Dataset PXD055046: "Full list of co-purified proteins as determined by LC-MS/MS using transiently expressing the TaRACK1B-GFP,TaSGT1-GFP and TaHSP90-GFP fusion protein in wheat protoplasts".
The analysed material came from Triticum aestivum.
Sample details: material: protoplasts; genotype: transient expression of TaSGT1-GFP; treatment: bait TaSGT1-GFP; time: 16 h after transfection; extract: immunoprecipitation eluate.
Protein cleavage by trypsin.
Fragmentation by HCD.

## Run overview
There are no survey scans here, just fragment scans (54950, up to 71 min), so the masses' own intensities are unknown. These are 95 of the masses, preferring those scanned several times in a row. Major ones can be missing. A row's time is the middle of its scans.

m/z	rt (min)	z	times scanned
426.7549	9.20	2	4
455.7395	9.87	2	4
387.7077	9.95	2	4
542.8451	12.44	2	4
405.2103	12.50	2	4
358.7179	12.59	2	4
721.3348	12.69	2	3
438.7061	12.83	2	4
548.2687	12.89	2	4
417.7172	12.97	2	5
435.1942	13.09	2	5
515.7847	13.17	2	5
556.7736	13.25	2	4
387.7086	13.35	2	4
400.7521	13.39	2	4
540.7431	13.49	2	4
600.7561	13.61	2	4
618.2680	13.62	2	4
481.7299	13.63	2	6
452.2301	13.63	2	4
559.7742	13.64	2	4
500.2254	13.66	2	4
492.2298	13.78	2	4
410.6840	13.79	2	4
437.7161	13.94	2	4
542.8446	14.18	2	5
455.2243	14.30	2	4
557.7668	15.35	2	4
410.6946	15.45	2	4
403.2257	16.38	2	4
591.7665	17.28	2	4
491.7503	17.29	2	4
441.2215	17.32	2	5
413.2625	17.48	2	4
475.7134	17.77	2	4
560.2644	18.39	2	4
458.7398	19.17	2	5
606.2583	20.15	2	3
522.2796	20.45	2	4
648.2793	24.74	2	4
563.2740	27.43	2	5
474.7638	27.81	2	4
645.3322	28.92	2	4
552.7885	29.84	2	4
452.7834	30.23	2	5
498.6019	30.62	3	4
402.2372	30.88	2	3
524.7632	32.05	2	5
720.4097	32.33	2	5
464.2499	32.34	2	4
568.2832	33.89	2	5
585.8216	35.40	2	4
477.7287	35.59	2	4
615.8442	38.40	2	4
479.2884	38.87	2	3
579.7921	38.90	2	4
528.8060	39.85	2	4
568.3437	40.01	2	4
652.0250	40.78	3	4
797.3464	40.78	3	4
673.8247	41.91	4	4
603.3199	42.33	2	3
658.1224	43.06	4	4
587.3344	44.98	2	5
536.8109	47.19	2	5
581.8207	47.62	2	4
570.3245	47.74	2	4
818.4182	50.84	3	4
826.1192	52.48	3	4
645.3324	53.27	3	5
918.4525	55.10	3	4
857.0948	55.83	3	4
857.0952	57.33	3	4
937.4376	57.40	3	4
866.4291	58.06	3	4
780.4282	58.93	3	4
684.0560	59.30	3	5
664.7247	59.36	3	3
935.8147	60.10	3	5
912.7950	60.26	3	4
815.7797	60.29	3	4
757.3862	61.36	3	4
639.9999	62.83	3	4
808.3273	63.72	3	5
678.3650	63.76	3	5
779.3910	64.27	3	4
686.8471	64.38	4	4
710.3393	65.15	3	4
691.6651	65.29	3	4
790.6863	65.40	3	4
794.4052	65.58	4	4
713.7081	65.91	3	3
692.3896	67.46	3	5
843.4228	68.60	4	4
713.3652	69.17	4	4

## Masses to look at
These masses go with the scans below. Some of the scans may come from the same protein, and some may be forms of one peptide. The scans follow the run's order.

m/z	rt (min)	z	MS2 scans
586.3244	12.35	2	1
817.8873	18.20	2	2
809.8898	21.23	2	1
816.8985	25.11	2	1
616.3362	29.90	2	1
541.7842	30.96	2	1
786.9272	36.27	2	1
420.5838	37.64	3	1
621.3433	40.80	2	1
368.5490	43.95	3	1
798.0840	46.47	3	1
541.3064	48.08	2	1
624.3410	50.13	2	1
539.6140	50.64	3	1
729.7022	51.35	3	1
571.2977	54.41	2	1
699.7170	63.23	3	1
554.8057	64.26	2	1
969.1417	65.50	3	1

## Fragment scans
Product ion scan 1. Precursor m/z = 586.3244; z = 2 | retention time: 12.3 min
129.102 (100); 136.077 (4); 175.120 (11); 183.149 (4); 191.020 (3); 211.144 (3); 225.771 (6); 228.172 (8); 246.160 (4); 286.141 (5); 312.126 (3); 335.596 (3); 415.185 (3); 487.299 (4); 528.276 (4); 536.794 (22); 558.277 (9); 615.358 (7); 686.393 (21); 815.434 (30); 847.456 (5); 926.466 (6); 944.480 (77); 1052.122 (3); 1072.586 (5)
Fragment assignments: y1 = 175.120, b2-NH3 = 211.144, b2 = 228.172, y2 = 246.160, y4 = 487.299, y9-NH3²⁺ = 528.276, y9²⁺ = 536.794, y5 = 615.358, y6 = 686.393, y7 = 815.434, y8-H2O = 926.466, y8 = 944.480, y9 = 1072.586
Candidate: VKEEAQQLAR - 99%
Source protein: Large ribosomal subunit protein bL9c (RPL9, Q8L803)

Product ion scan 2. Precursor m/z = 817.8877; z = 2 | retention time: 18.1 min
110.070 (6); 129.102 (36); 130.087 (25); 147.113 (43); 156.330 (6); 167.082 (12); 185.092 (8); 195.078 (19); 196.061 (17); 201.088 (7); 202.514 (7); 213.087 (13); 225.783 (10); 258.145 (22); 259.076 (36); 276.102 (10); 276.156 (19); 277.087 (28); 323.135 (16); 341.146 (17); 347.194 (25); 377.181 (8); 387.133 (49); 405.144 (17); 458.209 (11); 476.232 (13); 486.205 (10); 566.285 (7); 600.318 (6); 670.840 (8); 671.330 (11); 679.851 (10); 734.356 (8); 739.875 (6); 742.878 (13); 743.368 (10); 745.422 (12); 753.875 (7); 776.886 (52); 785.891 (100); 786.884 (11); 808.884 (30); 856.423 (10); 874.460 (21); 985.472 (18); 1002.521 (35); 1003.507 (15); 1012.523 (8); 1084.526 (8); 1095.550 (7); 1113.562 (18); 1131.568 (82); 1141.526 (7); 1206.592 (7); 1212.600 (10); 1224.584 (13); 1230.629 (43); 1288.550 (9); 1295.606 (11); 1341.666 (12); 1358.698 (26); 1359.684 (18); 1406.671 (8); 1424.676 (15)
Fragment assignments: y1-H2O = 129.102, y1-NH3 = 130.087, y1 = 147.113, int(EA) = 201.088, b2-CH4SO = 213.087, y2-H2O = 258.145, b2-H2O = 259.076, int(M[+15.9949]Q) = 276.102, y2 = 276.156, b2 = 277.087, b3-CH4SO = 341.146, y3 = 347.194, b3-H2O = 387.133, b3 = 405.144, y4 = 476.232, b4-H2O = 486.205, y9²⁺ = 566.285, y11-H2O²⁺ = 670.840, y11-NH3²⁺ = 671.330, y11²⁺ = 679.851, y6 = 745.422, precursor-CH4SO²⁺ = 785.891, precursor-H2O²⁺ = 808.884, y7 = 874.460, y8 = 1002.521, b9-CH4SO = 1095.550, y9-H2O = 1113.562, y9 = 1131.568, b9-H2O = 1141.526, b10-CH4SO = 1224.584, y10 = 1230.629, y11-NH3 = 1341.666, y11 = 1358.698, b12-CH4SO = 1424.676
Candidate: EM[+15.9949]QVEQERIEAEK - 99%
Source protein: a variant or close relative of Large ribosomal subunit protein bL9c (RPL9, Q8L803)

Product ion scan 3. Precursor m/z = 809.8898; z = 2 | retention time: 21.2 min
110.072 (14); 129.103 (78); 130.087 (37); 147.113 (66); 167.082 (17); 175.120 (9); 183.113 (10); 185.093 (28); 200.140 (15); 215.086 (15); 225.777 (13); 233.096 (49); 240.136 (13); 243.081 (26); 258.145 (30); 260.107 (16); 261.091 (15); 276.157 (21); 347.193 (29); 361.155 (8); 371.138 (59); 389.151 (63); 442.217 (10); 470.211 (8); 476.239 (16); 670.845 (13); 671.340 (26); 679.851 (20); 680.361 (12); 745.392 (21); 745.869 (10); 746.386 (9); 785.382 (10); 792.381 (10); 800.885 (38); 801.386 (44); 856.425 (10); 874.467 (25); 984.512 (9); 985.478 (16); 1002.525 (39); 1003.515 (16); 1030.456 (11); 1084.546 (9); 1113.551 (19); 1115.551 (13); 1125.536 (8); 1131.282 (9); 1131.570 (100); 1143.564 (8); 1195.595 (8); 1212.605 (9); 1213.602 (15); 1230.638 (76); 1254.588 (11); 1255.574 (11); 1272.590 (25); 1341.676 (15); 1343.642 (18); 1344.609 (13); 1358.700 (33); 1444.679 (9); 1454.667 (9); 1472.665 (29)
Against scan 2, this peptide measures about 16.00 Da lighter. The peaks in common include that scan's y3, y4, y7, y8, y9, y10, y11 and y11²⁺. Moved by the same mass: that scan's b2 to 261.091, b3 to 389.151.
Fragment assignments: y1-H2O = 129.103, y1-NH3 = 130.087, y1 = 147.113, a2 = 233.096, b2-H2O = 243.081, y2-H2O = 258.145, int(MQ) = 260.107, b2 = 261.091, y2 = 276.157, y3 = 347.193, a3 = 361.155, b3-H2O = 371.138, b3 = 389.151, b4-H2O = 470.211, y4 = 476.239, y11-H2O²⁺ = 670.845, y11-NH3²⁺ = 671.340, y11²⁺ = 679.851, precursor-H2O²⁺ = 800.885, precursor-NH3²⁺ = 801.386, y7 = 874.467, y8-H2O = 984.512, y8 = 1002.525, b8 = 1030.456, y9-H2O = 1113.551, a9 = 1115.551, b9-H2O = 1125.536, y9 = 1131.570, b9 = 1143.564, y10-NH3 = 1213.602, y10 = 1230.638, b10-H2O = 1254.588, b10-NH3 = 1255.574, b10 = 1272.590, y11-NH3 = 1341.676, b11 = 1343.642, y11 = 1358.700, a12 = 1444.679, b12-H2O = 1454.667, b12 = 1472.665
Candidate: EMQVEQERIEAEK - 99%
Source protein: a variant or close relative of Large ribosomal subunit protein bL9c (RPL9, Q8L803)

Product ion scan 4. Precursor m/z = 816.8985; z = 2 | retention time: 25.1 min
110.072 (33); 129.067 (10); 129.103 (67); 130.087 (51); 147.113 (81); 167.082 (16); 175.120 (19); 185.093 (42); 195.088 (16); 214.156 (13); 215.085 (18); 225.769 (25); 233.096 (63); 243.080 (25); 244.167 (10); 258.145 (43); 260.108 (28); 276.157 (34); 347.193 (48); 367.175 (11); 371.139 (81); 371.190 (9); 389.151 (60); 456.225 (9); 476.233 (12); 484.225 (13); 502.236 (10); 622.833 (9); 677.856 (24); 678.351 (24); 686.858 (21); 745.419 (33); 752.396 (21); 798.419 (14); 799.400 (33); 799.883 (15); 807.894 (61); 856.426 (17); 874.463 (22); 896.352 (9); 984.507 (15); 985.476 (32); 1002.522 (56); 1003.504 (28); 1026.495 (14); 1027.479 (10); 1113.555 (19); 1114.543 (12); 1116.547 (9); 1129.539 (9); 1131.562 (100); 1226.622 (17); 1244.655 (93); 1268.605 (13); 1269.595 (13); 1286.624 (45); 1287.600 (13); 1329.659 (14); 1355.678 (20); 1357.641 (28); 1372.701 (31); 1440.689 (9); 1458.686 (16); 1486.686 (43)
Fragment assignments: y1-H2O = 129.103, y1-NH3 = 130.087, y1 = 147.113, a2 = 233.096, b2-H2O = 243.080, y2-H2O = 258.145, int(MQ) = 260.108, y2 = 276.157, y3 = 347.193, b3-H2O = 371.139, int(QLE) = 371.190, b3 = 389.151, y4 = 476.233, b4-H2O = 484.225, b4 = 502.236, y10²⁺ = 622.833, y11-H2O²⁺ = 677.856, y11-NH3²⁺ = 678.351, y11²⁺ = 686.858, y6 = 745.419, precursor-H2O²⁺ = 807.894, y7 = 874.463, y8-H2O = 984.507, y8-NH3 = 985.476, y8 = 1002.522, y9-H2O = 1113.555, y9-NH3 = 1114.543, y9 = 1131.562, y10-H2O = 1226.622, y10 = 1244.655, b10-H2O = 1268.605, b10-NH3 = 1269.595, b10 = 1286.624, y11-NH3 = 1355.678, b11 = 1357.641, y11 = 1372.701, a12 = 1458.686, b12 = 1486.686
Candidate: EMQLEQERIEAEK - 99%
Source protein: Large ribosomal subunit protein bL9c (RPL9, Q8L803)

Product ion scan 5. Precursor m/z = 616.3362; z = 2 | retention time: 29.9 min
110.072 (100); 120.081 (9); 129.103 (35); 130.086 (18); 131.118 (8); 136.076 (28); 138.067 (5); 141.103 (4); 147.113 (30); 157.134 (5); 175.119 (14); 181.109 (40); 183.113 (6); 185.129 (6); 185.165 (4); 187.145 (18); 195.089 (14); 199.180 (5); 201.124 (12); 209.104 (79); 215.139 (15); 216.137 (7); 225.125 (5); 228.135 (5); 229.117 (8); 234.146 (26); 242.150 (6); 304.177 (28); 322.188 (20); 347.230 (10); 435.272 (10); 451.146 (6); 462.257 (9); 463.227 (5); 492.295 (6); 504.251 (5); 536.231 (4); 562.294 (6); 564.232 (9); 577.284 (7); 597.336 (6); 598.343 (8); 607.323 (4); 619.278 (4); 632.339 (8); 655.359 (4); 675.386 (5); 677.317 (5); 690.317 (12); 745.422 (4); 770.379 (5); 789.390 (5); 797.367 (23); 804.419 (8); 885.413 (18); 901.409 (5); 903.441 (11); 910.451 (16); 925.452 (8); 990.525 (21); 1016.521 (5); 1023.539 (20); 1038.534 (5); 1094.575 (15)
Fragment assignments: y1 = 175.119, b2-NH3 = 225.125, b2 = 242.150, y5 = 463.227, y6 = 562.294, precursor-H2O²⁺ = 607.323, y7 = 675.386, y8 = 804.419, y10 = 990.525
Candidate: LQSVELVGSGSR - 90%
Source protein: Heat shock 70 kDa protein 16 (LOC123149034, A0A3B6RL97)

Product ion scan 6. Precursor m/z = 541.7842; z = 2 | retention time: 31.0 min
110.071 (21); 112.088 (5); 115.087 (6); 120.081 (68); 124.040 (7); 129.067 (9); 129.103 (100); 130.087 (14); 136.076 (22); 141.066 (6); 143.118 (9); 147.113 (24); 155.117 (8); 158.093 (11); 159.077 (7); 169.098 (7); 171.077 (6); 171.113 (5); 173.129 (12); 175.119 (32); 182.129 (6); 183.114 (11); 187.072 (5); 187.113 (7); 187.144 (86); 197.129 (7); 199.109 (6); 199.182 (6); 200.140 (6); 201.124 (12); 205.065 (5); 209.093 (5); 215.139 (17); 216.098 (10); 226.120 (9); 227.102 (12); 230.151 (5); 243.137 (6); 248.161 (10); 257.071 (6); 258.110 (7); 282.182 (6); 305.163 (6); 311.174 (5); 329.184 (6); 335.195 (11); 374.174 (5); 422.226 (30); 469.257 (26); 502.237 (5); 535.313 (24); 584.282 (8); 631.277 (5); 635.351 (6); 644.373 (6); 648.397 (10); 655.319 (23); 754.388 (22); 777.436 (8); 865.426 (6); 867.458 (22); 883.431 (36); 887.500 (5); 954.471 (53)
Fragment assignments: Imm-R-NH3 = 112.088, Imm-F = 120.081, y1-NH3 = 158.093, y1 = 175.119, b2-H2O = 182.129, b2-NH3 = 183.114, b2 = 200.140, y2-NH3 = 305.163, b3-H2O = 311.174, b3 = 329.184, y3 = 469.257, y4 = 584.282, y5 = 655.319, y6 = 754.388, y7-H2O = 865.426, y7 = 883.431, y8 = 954.471
Candidate: KAEVADFFR - 99%
Source protein: RRM domain-containing protein (LOC123055287, A0A3B6DPZ6)

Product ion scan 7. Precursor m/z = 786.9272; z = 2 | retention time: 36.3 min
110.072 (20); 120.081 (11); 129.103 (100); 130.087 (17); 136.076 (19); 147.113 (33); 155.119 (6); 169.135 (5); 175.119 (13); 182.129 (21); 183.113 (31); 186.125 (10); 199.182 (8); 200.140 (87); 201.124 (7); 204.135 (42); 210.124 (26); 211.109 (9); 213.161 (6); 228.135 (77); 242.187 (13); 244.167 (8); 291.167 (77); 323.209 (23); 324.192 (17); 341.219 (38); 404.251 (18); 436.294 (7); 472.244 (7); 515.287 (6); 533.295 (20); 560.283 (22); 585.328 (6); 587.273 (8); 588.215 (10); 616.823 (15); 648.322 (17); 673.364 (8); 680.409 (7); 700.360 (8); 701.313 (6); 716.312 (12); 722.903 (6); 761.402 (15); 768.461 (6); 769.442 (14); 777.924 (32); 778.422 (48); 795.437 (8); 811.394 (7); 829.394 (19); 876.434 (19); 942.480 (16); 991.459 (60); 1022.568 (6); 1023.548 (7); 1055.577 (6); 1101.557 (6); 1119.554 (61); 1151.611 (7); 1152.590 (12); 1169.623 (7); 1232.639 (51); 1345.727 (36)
Fragment assignments: y1-H2O = 129.103, y1-NH3 = 130.087, y1 = 147.113, int(IS-H2O) = 183.113, y2-H2O = 186.125, a2 = 200.140, int(IS) = 201.124, y2 = 204.135, b2-H2O = 210.124, b2-NH3 = 211.109, int(VI) = 213.161, b2 = 228.135, int(LK) = 242.187, y3 = 291.167, b3-H2O = 323.209, b3-NH3 = 324.192, b3 = 341.219, y4 = 404.251, b4-H2O = 436.294, int(LKDD) = 472.244, y5-H2O = 515.287, y5 = 533.295, y10²⁺ = 560.283, y11²⁺ = 616.823, y6 = 648.322, y12²⁺ = 673.364, y13²⁺ = 722.903, y7 = 761.402, precursor-H2O²⁺ = 777.924, precursor-NH3²⁺ = 778.422, y8 = 876.434, y9 = 991.459, b9-NH3 = 1023.548, y10 = 1119.554, b10-NH3 = 1152.590, y11 = 1232.639, y12 = 1345.727
Candidate: QVILKDDIDEISGK - 99%
Source protein: Large ribosomal subunit protein bL9c (RPL9, Q8L803)

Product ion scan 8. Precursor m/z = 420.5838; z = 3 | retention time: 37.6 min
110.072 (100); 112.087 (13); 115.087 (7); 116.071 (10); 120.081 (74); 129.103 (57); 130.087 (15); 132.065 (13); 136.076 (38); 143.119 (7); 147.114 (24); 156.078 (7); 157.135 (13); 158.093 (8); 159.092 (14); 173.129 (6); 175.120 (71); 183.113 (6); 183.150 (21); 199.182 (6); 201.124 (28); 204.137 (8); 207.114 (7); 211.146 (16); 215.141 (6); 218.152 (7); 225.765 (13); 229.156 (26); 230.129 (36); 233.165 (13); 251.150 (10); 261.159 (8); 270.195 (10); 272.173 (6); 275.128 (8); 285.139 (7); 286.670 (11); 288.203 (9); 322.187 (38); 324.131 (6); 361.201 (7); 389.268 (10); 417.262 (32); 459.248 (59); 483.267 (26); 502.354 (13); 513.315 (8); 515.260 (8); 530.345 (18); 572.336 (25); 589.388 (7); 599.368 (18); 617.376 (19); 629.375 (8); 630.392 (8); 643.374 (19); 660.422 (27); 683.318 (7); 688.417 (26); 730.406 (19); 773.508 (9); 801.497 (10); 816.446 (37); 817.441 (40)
Fragment assignments: Imm-H = 110.072, Imm-R-NH3 = 112.087, Imm-F = 120.081, y1-NH3 = 158.093, int(LS-CO) = 173.129, y1 = 175.120, int(LS-H2O) = 183.113, int(LS) = 201.124, y3²⁺ = 230.129, int(IF-CO) = 233.165, int(LH) = 251.150, int(IF) = 261.159, b2 = 270.195, y4²⁺ = 286.670, y2 = 322.187, a3 = 389.268, b3 = 417.262, y3 = 459.248, a4 = 502.354, b4-NH3 = 513.315, b4 = 530.345, y4 = 572.336, a5 = 589.388, b5-H2O = 599.368, b5 = 617.376, y5 = 643.374, a6 = 660.422, b6 = 688.417, y6 = 730.406, a7 = 773.508, b7 = 801.497
Candidate: RIFLSALHFR - 99%
Source protein: Stromal processing peptidase, chloroplastic (CFC21_104104, A0A9R1N749)

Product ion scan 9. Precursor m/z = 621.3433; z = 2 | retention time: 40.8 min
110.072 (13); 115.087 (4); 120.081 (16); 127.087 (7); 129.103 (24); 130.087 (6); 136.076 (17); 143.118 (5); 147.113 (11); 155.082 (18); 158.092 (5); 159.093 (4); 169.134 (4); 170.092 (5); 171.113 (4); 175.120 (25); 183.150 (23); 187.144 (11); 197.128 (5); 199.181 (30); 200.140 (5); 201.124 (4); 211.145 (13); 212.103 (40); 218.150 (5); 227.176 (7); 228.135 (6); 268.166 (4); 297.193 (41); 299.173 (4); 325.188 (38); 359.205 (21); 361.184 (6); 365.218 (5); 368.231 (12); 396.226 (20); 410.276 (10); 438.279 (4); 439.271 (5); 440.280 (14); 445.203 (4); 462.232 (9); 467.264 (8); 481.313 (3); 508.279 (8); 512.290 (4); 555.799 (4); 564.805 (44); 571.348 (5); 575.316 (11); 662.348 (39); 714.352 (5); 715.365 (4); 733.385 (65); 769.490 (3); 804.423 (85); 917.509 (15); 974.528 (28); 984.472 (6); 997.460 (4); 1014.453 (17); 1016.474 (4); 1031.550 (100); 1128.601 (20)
Fragment assignments: int(PG-CO) = 127.087, int(GL-CO) = 143.118, int(PG) = 155.082, y1-NH3 = 158.092, int(GL) = 171.113, y1 = 175.120, a2 = 183.150, int(SL) = 201.124, b2 = 211.145, int(PGG) = 212.103, int(GGL) = 228.135, b3 = 268.166, a4 = 297.193, int(GGLA) = 299.173, b4 = 325.188, y3 = 361.184, int(PGGLA) = 396.226, y4-NH3 = 445.203, y4 = 462.232, int(PGGLAA) = 467.264, y12-H2O²⁺ = 555.799, y12²⁺ = 564.805, y5 = 575.316, y6 = 662.348, y7 = 733.385, y8 = 804.423, y9 = 917.509, y10 = 974.528, y11 = 1031.550, y12 = 1128.601
Candidate: LPGGLAASLTGER - 99%
Source protein: Stromal processing peptidase, chloroplastic (CFC21_104104, A0A9R1N749)

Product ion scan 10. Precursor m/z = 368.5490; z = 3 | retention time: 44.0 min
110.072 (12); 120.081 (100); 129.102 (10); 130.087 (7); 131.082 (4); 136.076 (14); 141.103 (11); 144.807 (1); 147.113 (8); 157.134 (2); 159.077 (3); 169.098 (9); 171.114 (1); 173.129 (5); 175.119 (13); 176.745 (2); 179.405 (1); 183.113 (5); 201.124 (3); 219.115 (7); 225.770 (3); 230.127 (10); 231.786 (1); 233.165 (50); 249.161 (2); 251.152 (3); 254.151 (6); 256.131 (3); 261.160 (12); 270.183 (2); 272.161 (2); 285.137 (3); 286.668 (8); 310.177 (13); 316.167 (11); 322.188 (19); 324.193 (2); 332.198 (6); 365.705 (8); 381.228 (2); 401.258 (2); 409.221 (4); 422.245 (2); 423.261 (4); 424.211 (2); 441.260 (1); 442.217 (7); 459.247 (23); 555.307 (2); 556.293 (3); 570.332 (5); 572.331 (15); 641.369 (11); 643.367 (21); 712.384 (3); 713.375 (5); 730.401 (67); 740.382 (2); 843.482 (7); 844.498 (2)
Compared with scan 8, this peptide measures about 156.10 Da lighter. Recurring here: scan 8's y1, y2, y3, y3²⁺, y4, y4²⁺, y5 and y6. Shifted by that mass: scan 8's b3 to 261.160 (b2 here).
Fragment assignments: Imm-H = 110.072, Imm-F = 120.081, int(SA-CO) = 131.082, int(SA) = 159.077, int(LS-CO) = 173.129, y1 = 175.119, int(LS-H2O) = 183.113, int(LS) = 201.124, y3²⁺ = 230.127, a2 = 233.165, int(LH) = 251.152, int(LSA-H2O) = 254.151, b2 = 261.160, int(LSA) = 272.161, int(HF) = 285.137, y4²⁺ = 286.668, y2 = 322.188, y6²⁺ = 365.705, int(SALH) = 409.221, y7²⁺ = 422.245, y3-NH3 = 442.217, y3 = 459.247, y4-NH3 = 555.307, y4 = 572.331, y5 = 643.367, y6-H2O = 712.384, y6-NH3 = 713.375, y6 = 730.401, y7 = 843.482
Candidate: IFLSALHFR - 99%
Source protein: Stromal processing peptidase, chloroplastic (CFC21_104104, A0A9R1N749)

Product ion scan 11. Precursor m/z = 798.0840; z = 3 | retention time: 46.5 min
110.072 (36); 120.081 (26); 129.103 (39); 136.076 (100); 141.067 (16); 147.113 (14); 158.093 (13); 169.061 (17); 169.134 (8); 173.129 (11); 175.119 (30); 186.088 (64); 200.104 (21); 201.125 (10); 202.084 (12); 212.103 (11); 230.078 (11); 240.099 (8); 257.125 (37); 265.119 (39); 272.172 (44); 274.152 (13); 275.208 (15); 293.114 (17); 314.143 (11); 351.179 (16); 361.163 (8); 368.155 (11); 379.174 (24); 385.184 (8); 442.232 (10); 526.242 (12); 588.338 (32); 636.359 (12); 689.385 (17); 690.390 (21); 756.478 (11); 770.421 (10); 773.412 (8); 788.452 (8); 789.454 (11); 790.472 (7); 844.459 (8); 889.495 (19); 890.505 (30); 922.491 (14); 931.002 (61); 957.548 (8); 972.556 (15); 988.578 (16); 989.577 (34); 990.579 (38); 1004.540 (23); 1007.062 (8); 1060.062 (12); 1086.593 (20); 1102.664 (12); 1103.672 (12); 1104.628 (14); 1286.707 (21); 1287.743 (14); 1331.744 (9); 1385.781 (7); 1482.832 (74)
Fragment assignments: Imm-H = 110.072, Imm-F = 120.081, a2 = 158.093, b2-NH3 = 169.061, y1 = 175.119, b2 = 186.088, b3-NH3 = 240.099, b3 = 257.125, b4-NH3 = 368.155, int(PGSH) = 379.174, b4 = 385.184, y6 = 756.478, y17-NH3²⁺ = 922.491, y17²⁺ = 931.002, y8 = 972.556, y18²⁺ = 1004.540, y19-NH3²⁺ = 1060.062, y9 = 1086.593, y11 = 1286.707, y12 = 1385.781, y13 = 1482.832
Candidate: ANAQFPGSHPVSLNSENLQLLR - 99%
Source protein: mRNA guanylyltransferase (LOC123187213, W5C4T5)

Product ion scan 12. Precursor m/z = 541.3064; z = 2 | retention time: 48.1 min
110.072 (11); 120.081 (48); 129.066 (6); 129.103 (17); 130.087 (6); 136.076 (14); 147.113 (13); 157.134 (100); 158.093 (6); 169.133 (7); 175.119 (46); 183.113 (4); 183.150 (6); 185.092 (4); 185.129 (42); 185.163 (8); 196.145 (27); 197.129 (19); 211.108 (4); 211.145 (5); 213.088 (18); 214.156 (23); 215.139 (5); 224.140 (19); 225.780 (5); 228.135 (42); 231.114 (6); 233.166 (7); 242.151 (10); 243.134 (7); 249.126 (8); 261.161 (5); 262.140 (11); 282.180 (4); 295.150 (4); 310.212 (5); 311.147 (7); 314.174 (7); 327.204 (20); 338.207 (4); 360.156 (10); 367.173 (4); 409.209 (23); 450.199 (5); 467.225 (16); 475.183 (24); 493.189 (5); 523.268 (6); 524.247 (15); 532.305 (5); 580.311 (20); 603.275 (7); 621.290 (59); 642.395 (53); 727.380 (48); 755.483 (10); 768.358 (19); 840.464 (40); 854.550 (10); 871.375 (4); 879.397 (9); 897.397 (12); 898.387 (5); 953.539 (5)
Fragment assignments: Imm-F = 120.081, Imm-Y = 136.076, y1-NH3 = 158.093, y1 = 175.119, a2 = 214.156, b2-H2O = 224.140, b2 = 242.151, b3-NH3 = 338.207, y3-NH3 = 450.199, y3 = 467.225, precursor-H2O²⁺ = 532.305, y4 = 580.311, y5 = 727.380, y6 = 840.464, y7 = 953.539
Candidate: QLIFLYER - 99%
Source protein: mRNA guanylyltransferase (LOC123187213, W5C4T5)
Apparently also in the isolation window: ALEFPDFDK (2+), giving y1 = 147.113, b2 = 185.129, y2 = 262.140, b3 = 314.174, y3 = 409.209, y5 = 621.290, y6 = 768.358, y7 = 897.397

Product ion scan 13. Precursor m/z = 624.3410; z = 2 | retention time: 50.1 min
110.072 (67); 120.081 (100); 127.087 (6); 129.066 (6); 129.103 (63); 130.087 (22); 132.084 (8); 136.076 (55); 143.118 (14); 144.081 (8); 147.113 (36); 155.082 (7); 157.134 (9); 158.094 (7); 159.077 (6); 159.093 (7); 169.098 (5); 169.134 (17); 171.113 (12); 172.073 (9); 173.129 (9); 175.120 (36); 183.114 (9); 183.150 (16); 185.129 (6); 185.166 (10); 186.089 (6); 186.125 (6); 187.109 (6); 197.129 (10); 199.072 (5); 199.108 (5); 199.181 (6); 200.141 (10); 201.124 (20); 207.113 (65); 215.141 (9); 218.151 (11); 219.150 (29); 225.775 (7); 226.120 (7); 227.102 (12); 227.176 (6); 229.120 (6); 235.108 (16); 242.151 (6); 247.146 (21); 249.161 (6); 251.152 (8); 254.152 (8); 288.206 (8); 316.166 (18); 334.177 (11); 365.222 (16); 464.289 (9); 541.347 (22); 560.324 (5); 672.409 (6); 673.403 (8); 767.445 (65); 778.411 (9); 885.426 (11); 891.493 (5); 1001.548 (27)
Fragment assignments: Imm-F = 120.081, y1-NH3 = 158.094, y1 = 175.120, a2 = 219.150, b2 = 247.146, b3-H2O = 316.166, b3 = 334.177, y5 = 541.347, y7 = 767.445, y9 = 1001.548
Candidate: VFSFPEPVVAR - 70%; or other - 30%
Source protein: BAHD acyltransferase DCR (LOC123182668, A0A3B6A0I9), if the peptide is right

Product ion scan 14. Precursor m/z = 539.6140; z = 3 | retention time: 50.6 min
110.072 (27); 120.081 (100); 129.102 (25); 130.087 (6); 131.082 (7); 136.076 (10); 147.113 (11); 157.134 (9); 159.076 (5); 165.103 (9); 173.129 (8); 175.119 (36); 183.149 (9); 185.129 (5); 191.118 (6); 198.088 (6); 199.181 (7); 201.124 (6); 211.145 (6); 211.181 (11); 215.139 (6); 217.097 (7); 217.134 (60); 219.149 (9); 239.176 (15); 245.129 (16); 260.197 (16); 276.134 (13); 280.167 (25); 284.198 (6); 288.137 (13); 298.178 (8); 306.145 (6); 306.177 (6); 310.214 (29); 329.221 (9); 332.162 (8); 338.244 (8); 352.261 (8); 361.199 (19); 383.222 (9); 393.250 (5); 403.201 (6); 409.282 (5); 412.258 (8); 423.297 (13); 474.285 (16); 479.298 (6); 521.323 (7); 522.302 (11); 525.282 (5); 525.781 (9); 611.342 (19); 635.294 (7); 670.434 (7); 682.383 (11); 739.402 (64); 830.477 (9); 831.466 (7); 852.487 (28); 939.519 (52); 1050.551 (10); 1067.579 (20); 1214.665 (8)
Fragment assignments: Imm-H = 110.072, Imm-F = 120.081, int(SA-CO) = 131.082, int(SA) = 159.076, int(SL-CO) = 173.129, y1 = 175.119, int(SL) = 201.124, a2 = 217.134, b2 = 245.129, int(FQ) = 276.134, int(FSA-H2O) = 288.137, int(FSA) = 306.145, y4²⁺ = 306.177, b3 = 332.162, y2 = 361.199, b4 = 403.201, y3 = 474.285, y9-NH3²⁺ = 525.781, y4 = 611.342, y5 = 682.383, y6 = 739.402, y7 = 852.487, y8 = 939.519, y9-NH3 = 1050.551, y9 = 1067.579
Candidate: PFSAFQSLGAHIWR - 99%
Source protein: BAHD acyltransferase DCR (LOC123182668, A0A3B6A0I9)

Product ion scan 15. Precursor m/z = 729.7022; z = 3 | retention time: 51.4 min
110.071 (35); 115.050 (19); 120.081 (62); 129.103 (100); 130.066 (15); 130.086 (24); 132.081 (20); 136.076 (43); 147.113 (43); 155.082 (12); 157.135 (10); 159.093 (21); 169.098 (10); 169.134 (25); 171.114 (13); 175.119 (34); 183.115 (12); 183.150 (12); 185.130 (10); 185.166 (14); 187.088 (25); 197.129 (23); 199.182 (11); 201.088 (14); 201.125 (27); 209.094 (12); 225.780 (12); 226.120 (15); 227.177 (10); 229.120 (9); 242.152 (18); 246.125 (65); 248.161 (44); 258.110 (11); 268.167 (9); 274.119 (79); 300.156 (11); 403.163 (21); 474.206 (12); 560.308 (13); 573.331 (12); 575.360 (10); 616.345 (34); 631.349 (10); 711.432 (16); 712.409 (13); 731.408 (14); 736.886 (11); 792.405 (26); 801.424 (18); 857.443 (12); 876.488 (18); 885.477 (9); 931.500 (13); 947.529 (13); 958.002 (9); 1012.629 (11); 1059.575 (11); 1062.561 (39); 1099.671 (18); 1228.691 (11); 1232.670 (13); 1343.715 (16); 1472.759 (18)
Fragment assignments: y1-H2O = 129.103, y1-NH3 = 130.086, y1 = 147.113, Imm-W = 159.093, a2 = 246.125, y2 = 248.161, b2 = 274.119, b3 = 403.163, b4 = 474.206, y5 = 573.331, y6-NH3 = 712.409, y13²⁺ = 736.886, y14-NH3²⁺ = 792.405, y15²⁺ = 857.443, y9 = 1012.629, y11 = 1228.691, y12 = 1343.715, y13 = 1472.759
Candidate: SWEALQEDESGLLRPIDTK - 99%
Source protein: General transcription factor IIH subunit (CAMPLR22A2D_LOCUS3655, A0A9R1EW94)

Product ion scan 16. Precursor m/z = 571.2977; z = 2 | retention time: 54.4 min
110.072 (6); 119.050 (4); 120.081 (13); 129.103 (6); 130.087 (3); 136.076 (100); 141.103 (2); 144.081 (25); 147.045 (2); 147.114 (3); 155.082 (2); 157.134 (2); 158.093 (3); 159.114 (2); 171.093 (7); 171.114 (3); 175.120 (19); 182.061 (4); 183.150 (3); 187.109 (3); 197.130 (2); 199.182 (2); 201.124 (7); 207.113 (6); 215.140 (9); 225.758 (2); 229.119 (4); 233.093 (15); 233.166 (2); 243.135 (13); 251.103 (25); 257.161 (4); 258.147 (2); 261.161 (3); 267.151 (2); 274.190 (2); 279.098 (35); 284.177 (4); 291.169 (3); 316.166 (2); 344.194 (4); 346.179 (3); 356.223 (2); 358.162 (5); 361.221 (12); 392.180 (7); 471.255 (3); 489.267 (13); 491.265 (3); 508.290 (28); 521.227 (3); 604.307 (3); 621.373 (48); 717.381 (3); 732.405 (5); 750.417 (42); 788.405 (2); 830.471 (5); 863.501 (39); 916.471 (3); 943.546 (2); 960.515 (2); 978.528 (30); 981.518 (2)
Fragment assignments: Imm-F = 120.081, Imm-Y = 136.076, y1-NH3 = 158.093, int(SV-CO) = 159.114, y1 = 175.120, int(SV) = 187.109, int(DL-CO) = 201.124, int(LE-CO) = 215.140, int(DL) = 229.119, int(LF-CO) = 233.166, int(LE) = 243.135, a2 = 251.103, y2-NH3 = 257.161, int(LF) = 261.161, y2 = 274.190, b2 = 279.098, y3-NH3 = 344.194, int(DLE) = 358.162, y3 = 361.221, b3 = 392.180, y4-NH3 = 491.265, y4 = 508.290, b4 = 521.227, y5 = 621.373, y6-H2O = 732.405, y6 = 750.417, y7 = 863.501, y8-H2O = 960.515, y8 = 978.528
Candidate: YDLELFSVR - 99%
Source protein: mRNA guanylyltransferase (LOC123187213, W5C4T5)

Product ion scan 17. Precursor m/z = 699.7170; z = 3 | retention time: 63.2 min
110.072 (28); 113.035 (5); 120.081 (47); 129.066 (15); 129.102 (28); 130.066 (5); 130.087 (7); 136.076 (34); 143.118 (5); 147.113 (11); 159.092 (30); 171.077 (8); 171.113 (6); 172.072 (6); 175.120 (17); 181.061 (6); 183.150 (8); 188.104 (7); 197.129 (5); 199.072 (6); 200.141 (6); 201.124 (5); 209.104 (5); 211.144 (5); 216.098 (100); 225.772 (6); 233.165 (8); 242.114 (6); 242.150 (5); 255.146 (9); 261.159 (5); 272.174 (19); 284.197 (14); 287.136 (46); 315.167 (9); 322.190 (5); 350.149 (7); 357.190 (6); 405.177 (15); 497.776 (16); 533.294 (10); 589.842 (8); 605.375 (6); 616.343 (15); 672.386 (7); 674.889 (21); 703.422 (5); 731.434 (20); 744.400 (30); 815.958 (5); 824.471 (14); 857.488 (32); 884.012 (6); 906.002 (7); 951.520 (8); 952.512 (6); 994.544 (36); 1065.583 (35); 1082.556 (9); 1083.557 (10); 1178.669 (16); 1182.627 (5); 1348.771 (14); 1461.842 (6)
Fragment assignments: Imm-H = 110.072, Imm-Y = 136.076, int(LG-CO) = 143.118, Imm-W = 159.092, int(LG) = 171.113, y1 = 175.120, a2 = 188.104, int(VP) = 197.129, b2-NH3 = 199.072, int(AH) = 209.104, b2 = 216.098, int(LQ) = 242.150, y2-NH3 = 255.146, y2 = 272.174, int(LGL) = 284.197, b3 = 287.136, int(LAH) = 322.190, int(YW) = 350.149, int(WLG) = 357.190, y9²⁺ = 497.776, y10²⁺ = 533.294, y11²⁺ = 589.842, y6 = 616.343, y13²⁺ = 674.889, y14²⁺ = 731.434, y7 = 744.400, y15-NH3²⁺ = 815.958, y15²⁺ = 824.471, y8 = 857.488, y16²⁺ = 906.002, y9 = 994.544, y10 = 1065.583, y11 = 1178.669, y13 = 1348.771
Candidate: TNAYWLGLLAHLQSASVPR - 90%
Source protein: Stromal processing peptidase, chloroplastic (CFC21_104104, A0A9R1N749)

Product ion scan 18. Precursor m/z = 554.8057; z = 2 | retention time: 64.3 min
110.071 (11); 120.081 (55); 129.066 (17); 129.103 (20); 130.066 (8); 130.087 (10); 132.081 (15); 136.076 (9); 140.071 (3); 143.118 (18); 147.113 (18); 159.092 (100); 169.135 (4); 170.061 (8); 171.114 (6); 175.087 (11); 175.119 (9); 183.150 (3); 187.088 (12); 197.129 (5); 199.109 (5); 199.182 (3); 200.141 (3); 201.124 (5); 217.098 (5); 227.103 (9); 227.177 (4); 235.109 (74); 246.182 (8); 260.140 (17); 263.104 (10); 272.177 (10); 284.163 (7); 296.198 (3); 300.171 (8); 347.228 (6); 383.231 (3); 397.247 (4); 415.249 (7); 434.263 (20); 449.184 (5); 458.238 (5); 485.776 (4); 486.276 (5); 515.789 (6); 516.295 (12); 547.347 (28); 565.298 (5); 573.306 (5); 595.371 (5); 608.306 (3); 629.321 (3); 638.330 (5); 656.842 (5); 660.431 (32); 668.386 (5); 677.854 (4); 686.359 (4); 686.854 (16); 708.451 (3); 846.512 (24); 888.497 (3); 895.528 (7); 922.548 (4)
Fragment assignments: Imm-F = 120.081, y1-H2O = 129.103, y1-NH3 = 130.087, y1 = 147.113, Imm-W = 159.092, int(LL-CO) = 199.182, int(LS) = 201.124, int(LL) = 227.177, a2 = 235.109, y2 = 246.182, b2 = 263.104, int(WL-CO) = 272.177, int(WL) = 300.171, y3 = 347.228, y7-NH3²⁺ = 415.249, y4 = 434.263, b3 = 449.184, y5 = 547.347, y6 = 660.431, y7 = 846.512
Candidate: DFWLLSTVK - 99%
Source protein: mRNA guanylyltransferase (LOC123187213, W5C4T5)

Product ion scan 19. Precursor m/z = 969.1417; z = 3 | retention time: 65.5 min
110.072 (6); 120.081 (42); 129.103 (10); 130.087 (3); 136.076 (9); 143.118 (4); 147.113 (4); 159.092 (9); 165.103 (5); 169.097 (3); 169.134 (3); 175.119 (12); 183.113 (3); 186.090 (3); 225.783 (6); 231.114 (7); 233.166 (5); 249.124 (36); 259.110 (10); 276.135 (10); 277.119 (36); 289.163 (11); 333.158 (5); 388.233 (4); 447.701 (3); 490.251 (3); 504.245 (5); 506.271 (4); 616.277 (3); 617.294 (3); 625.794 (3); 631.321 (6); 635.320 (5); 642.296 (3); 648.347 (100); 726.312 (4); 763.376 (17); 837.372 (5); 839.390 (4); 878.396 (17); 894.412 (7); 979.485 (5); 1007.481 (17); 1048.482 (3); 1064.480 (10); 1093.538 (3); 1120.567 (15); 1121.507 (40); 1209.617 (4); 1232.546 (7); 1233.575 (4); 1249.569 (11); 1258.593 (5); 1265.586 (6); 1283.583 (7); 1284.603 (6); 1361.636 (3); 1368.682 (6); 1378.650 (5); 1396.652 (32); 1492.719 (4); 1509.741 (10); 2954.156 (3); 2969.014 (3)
Fragment assignments: Imm-H = 110.072, Imm-F = 120.081, Imm-Y = 136.076, Imm-W = 159.092, int(PA) = 169.097, y1 = 175.119, a2 = 249.124, b2-H2O = 259.110, int(FQ) = 276.135, b2 = 277.119, y2 = 289.163, int(FQG) = 333.158, y3 = 388.233, int(PALSH) = 506.271, y10-H2O²⁺ = 616.277, y5-NH3 = 631.321, b12²⁺ = 642.296, y5 = 648.347, y6 = 763.376, y7 = 878.396, y8 = 1064.480, b10-H2O = 1093.538, y9 = 1121.507, y10-NH3 = 1232.546, y10 = 1249.569, y22²⁺ = 1258.593, b12-H2O = 1265.586, b12 = 1283.583, a13 = 1368.682, b13-H2O = 1378.650, b13 = 1396.652, b14 = 1509.741
Candidate: EFIPALSHESDGLIFQGWDDPYVNR - 90%
Source protein: mRNA guanylyltransferase (LOC123187213, W5C4T5)

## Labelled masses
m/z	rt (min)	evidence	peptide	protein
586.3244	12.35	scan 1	VKEEAQQLAR	RPL9
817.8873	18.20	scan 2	EM[+15.9949]QVEQERIEAEK	a variant or close relative of RPL9
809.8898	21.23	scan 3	EMQVEQERIEAEK	a variant or close relative of RPL9
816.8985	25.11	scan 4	EMQLEQERIEAEK	RPL9
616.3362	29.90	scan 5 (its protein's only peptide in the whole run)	LQSVELVGSGSR	Heat shock 70 kDa protein 16 (A0A3B6RL97) (rests on one peptide)
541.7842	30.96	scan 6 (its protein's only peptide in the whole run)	KAEVADFFR	RRM domain-containing protein (A0A3B6DPZ6) (rests on one peptide)
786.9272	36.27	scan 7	QVILKDDIDEISGK	RPL9
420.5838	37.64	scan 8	RIFLSALHFR	Stromal processing peptidase, chloroplastic (A0A9R1N749)
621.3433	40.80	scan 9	LPGGLAASLTGER	Stromal processing peptidase, chloroplastic (A0A9R1N749)
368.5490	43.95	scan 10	IFLSALHFR	Stromal processing peptidase, chloroplastic (A0A9R1N749)
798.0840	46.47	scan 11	ANAQFPGSHPVSLNSENLQLLR	mRNA guanylyltransferase (W5C4T5)
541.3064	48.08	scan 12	QLIFLYER	mRNA guanylyltransferase (W5C4T5)
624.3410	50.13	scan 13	VFSFPEPVVAR (uncertain)	BAHD acyltransferase DCR (A0A3B6A0I9), if the peptide is right
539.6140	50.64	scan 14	PFSAFQSLGAHIWR	BAHD acyltransferase DCR (A0A3B6A0I9)
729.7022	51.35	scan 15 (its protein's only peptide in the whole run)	SWEALQEDESGLLRPIDTK	General transcription factor IIH subunit (A0A9R1EW94) (rests on one peptide)
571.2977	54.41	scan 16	YDLELFSVR	mRNA guanylyltransferase (W5C4T5)
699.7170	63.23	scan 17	TNAYWLGLLAHLQSASVPR	Stromal processing peptidase, chloroplastic (A0A9R1N749)
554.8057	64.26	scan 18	DFWLLSTVK	mRNA guanylyltransferase (W5C4T5)
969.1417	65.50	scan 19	EFIPALSHESDGLIFQGWDDPYVNR	mRNA guanylyltransferase (W5C4T5)

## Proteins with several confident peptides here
- Scans 1, 2, 3, 4 and 7: 4 peptides of Large ribosomal subunit protein bL9c (RPL9, Q8L803) or of its close relatives.
- Scans 8, 9, 10 and 17: 4 peptides of Stromal processing peptidase, chloroplastic (CFC21_104104, A0A9R1N749). These scans cover residues 423-435, 509-518 and 1151-1169 of its 1248 residues.
- Scans 11, 12, 16, 18 and 19: 5 peptides of mRNA guanylyltransferase (LOC123187213, W5C4T5). These scans cover residues 341-362, 487-495, 498-506, 511-535 and 563-570 of its 679 residues.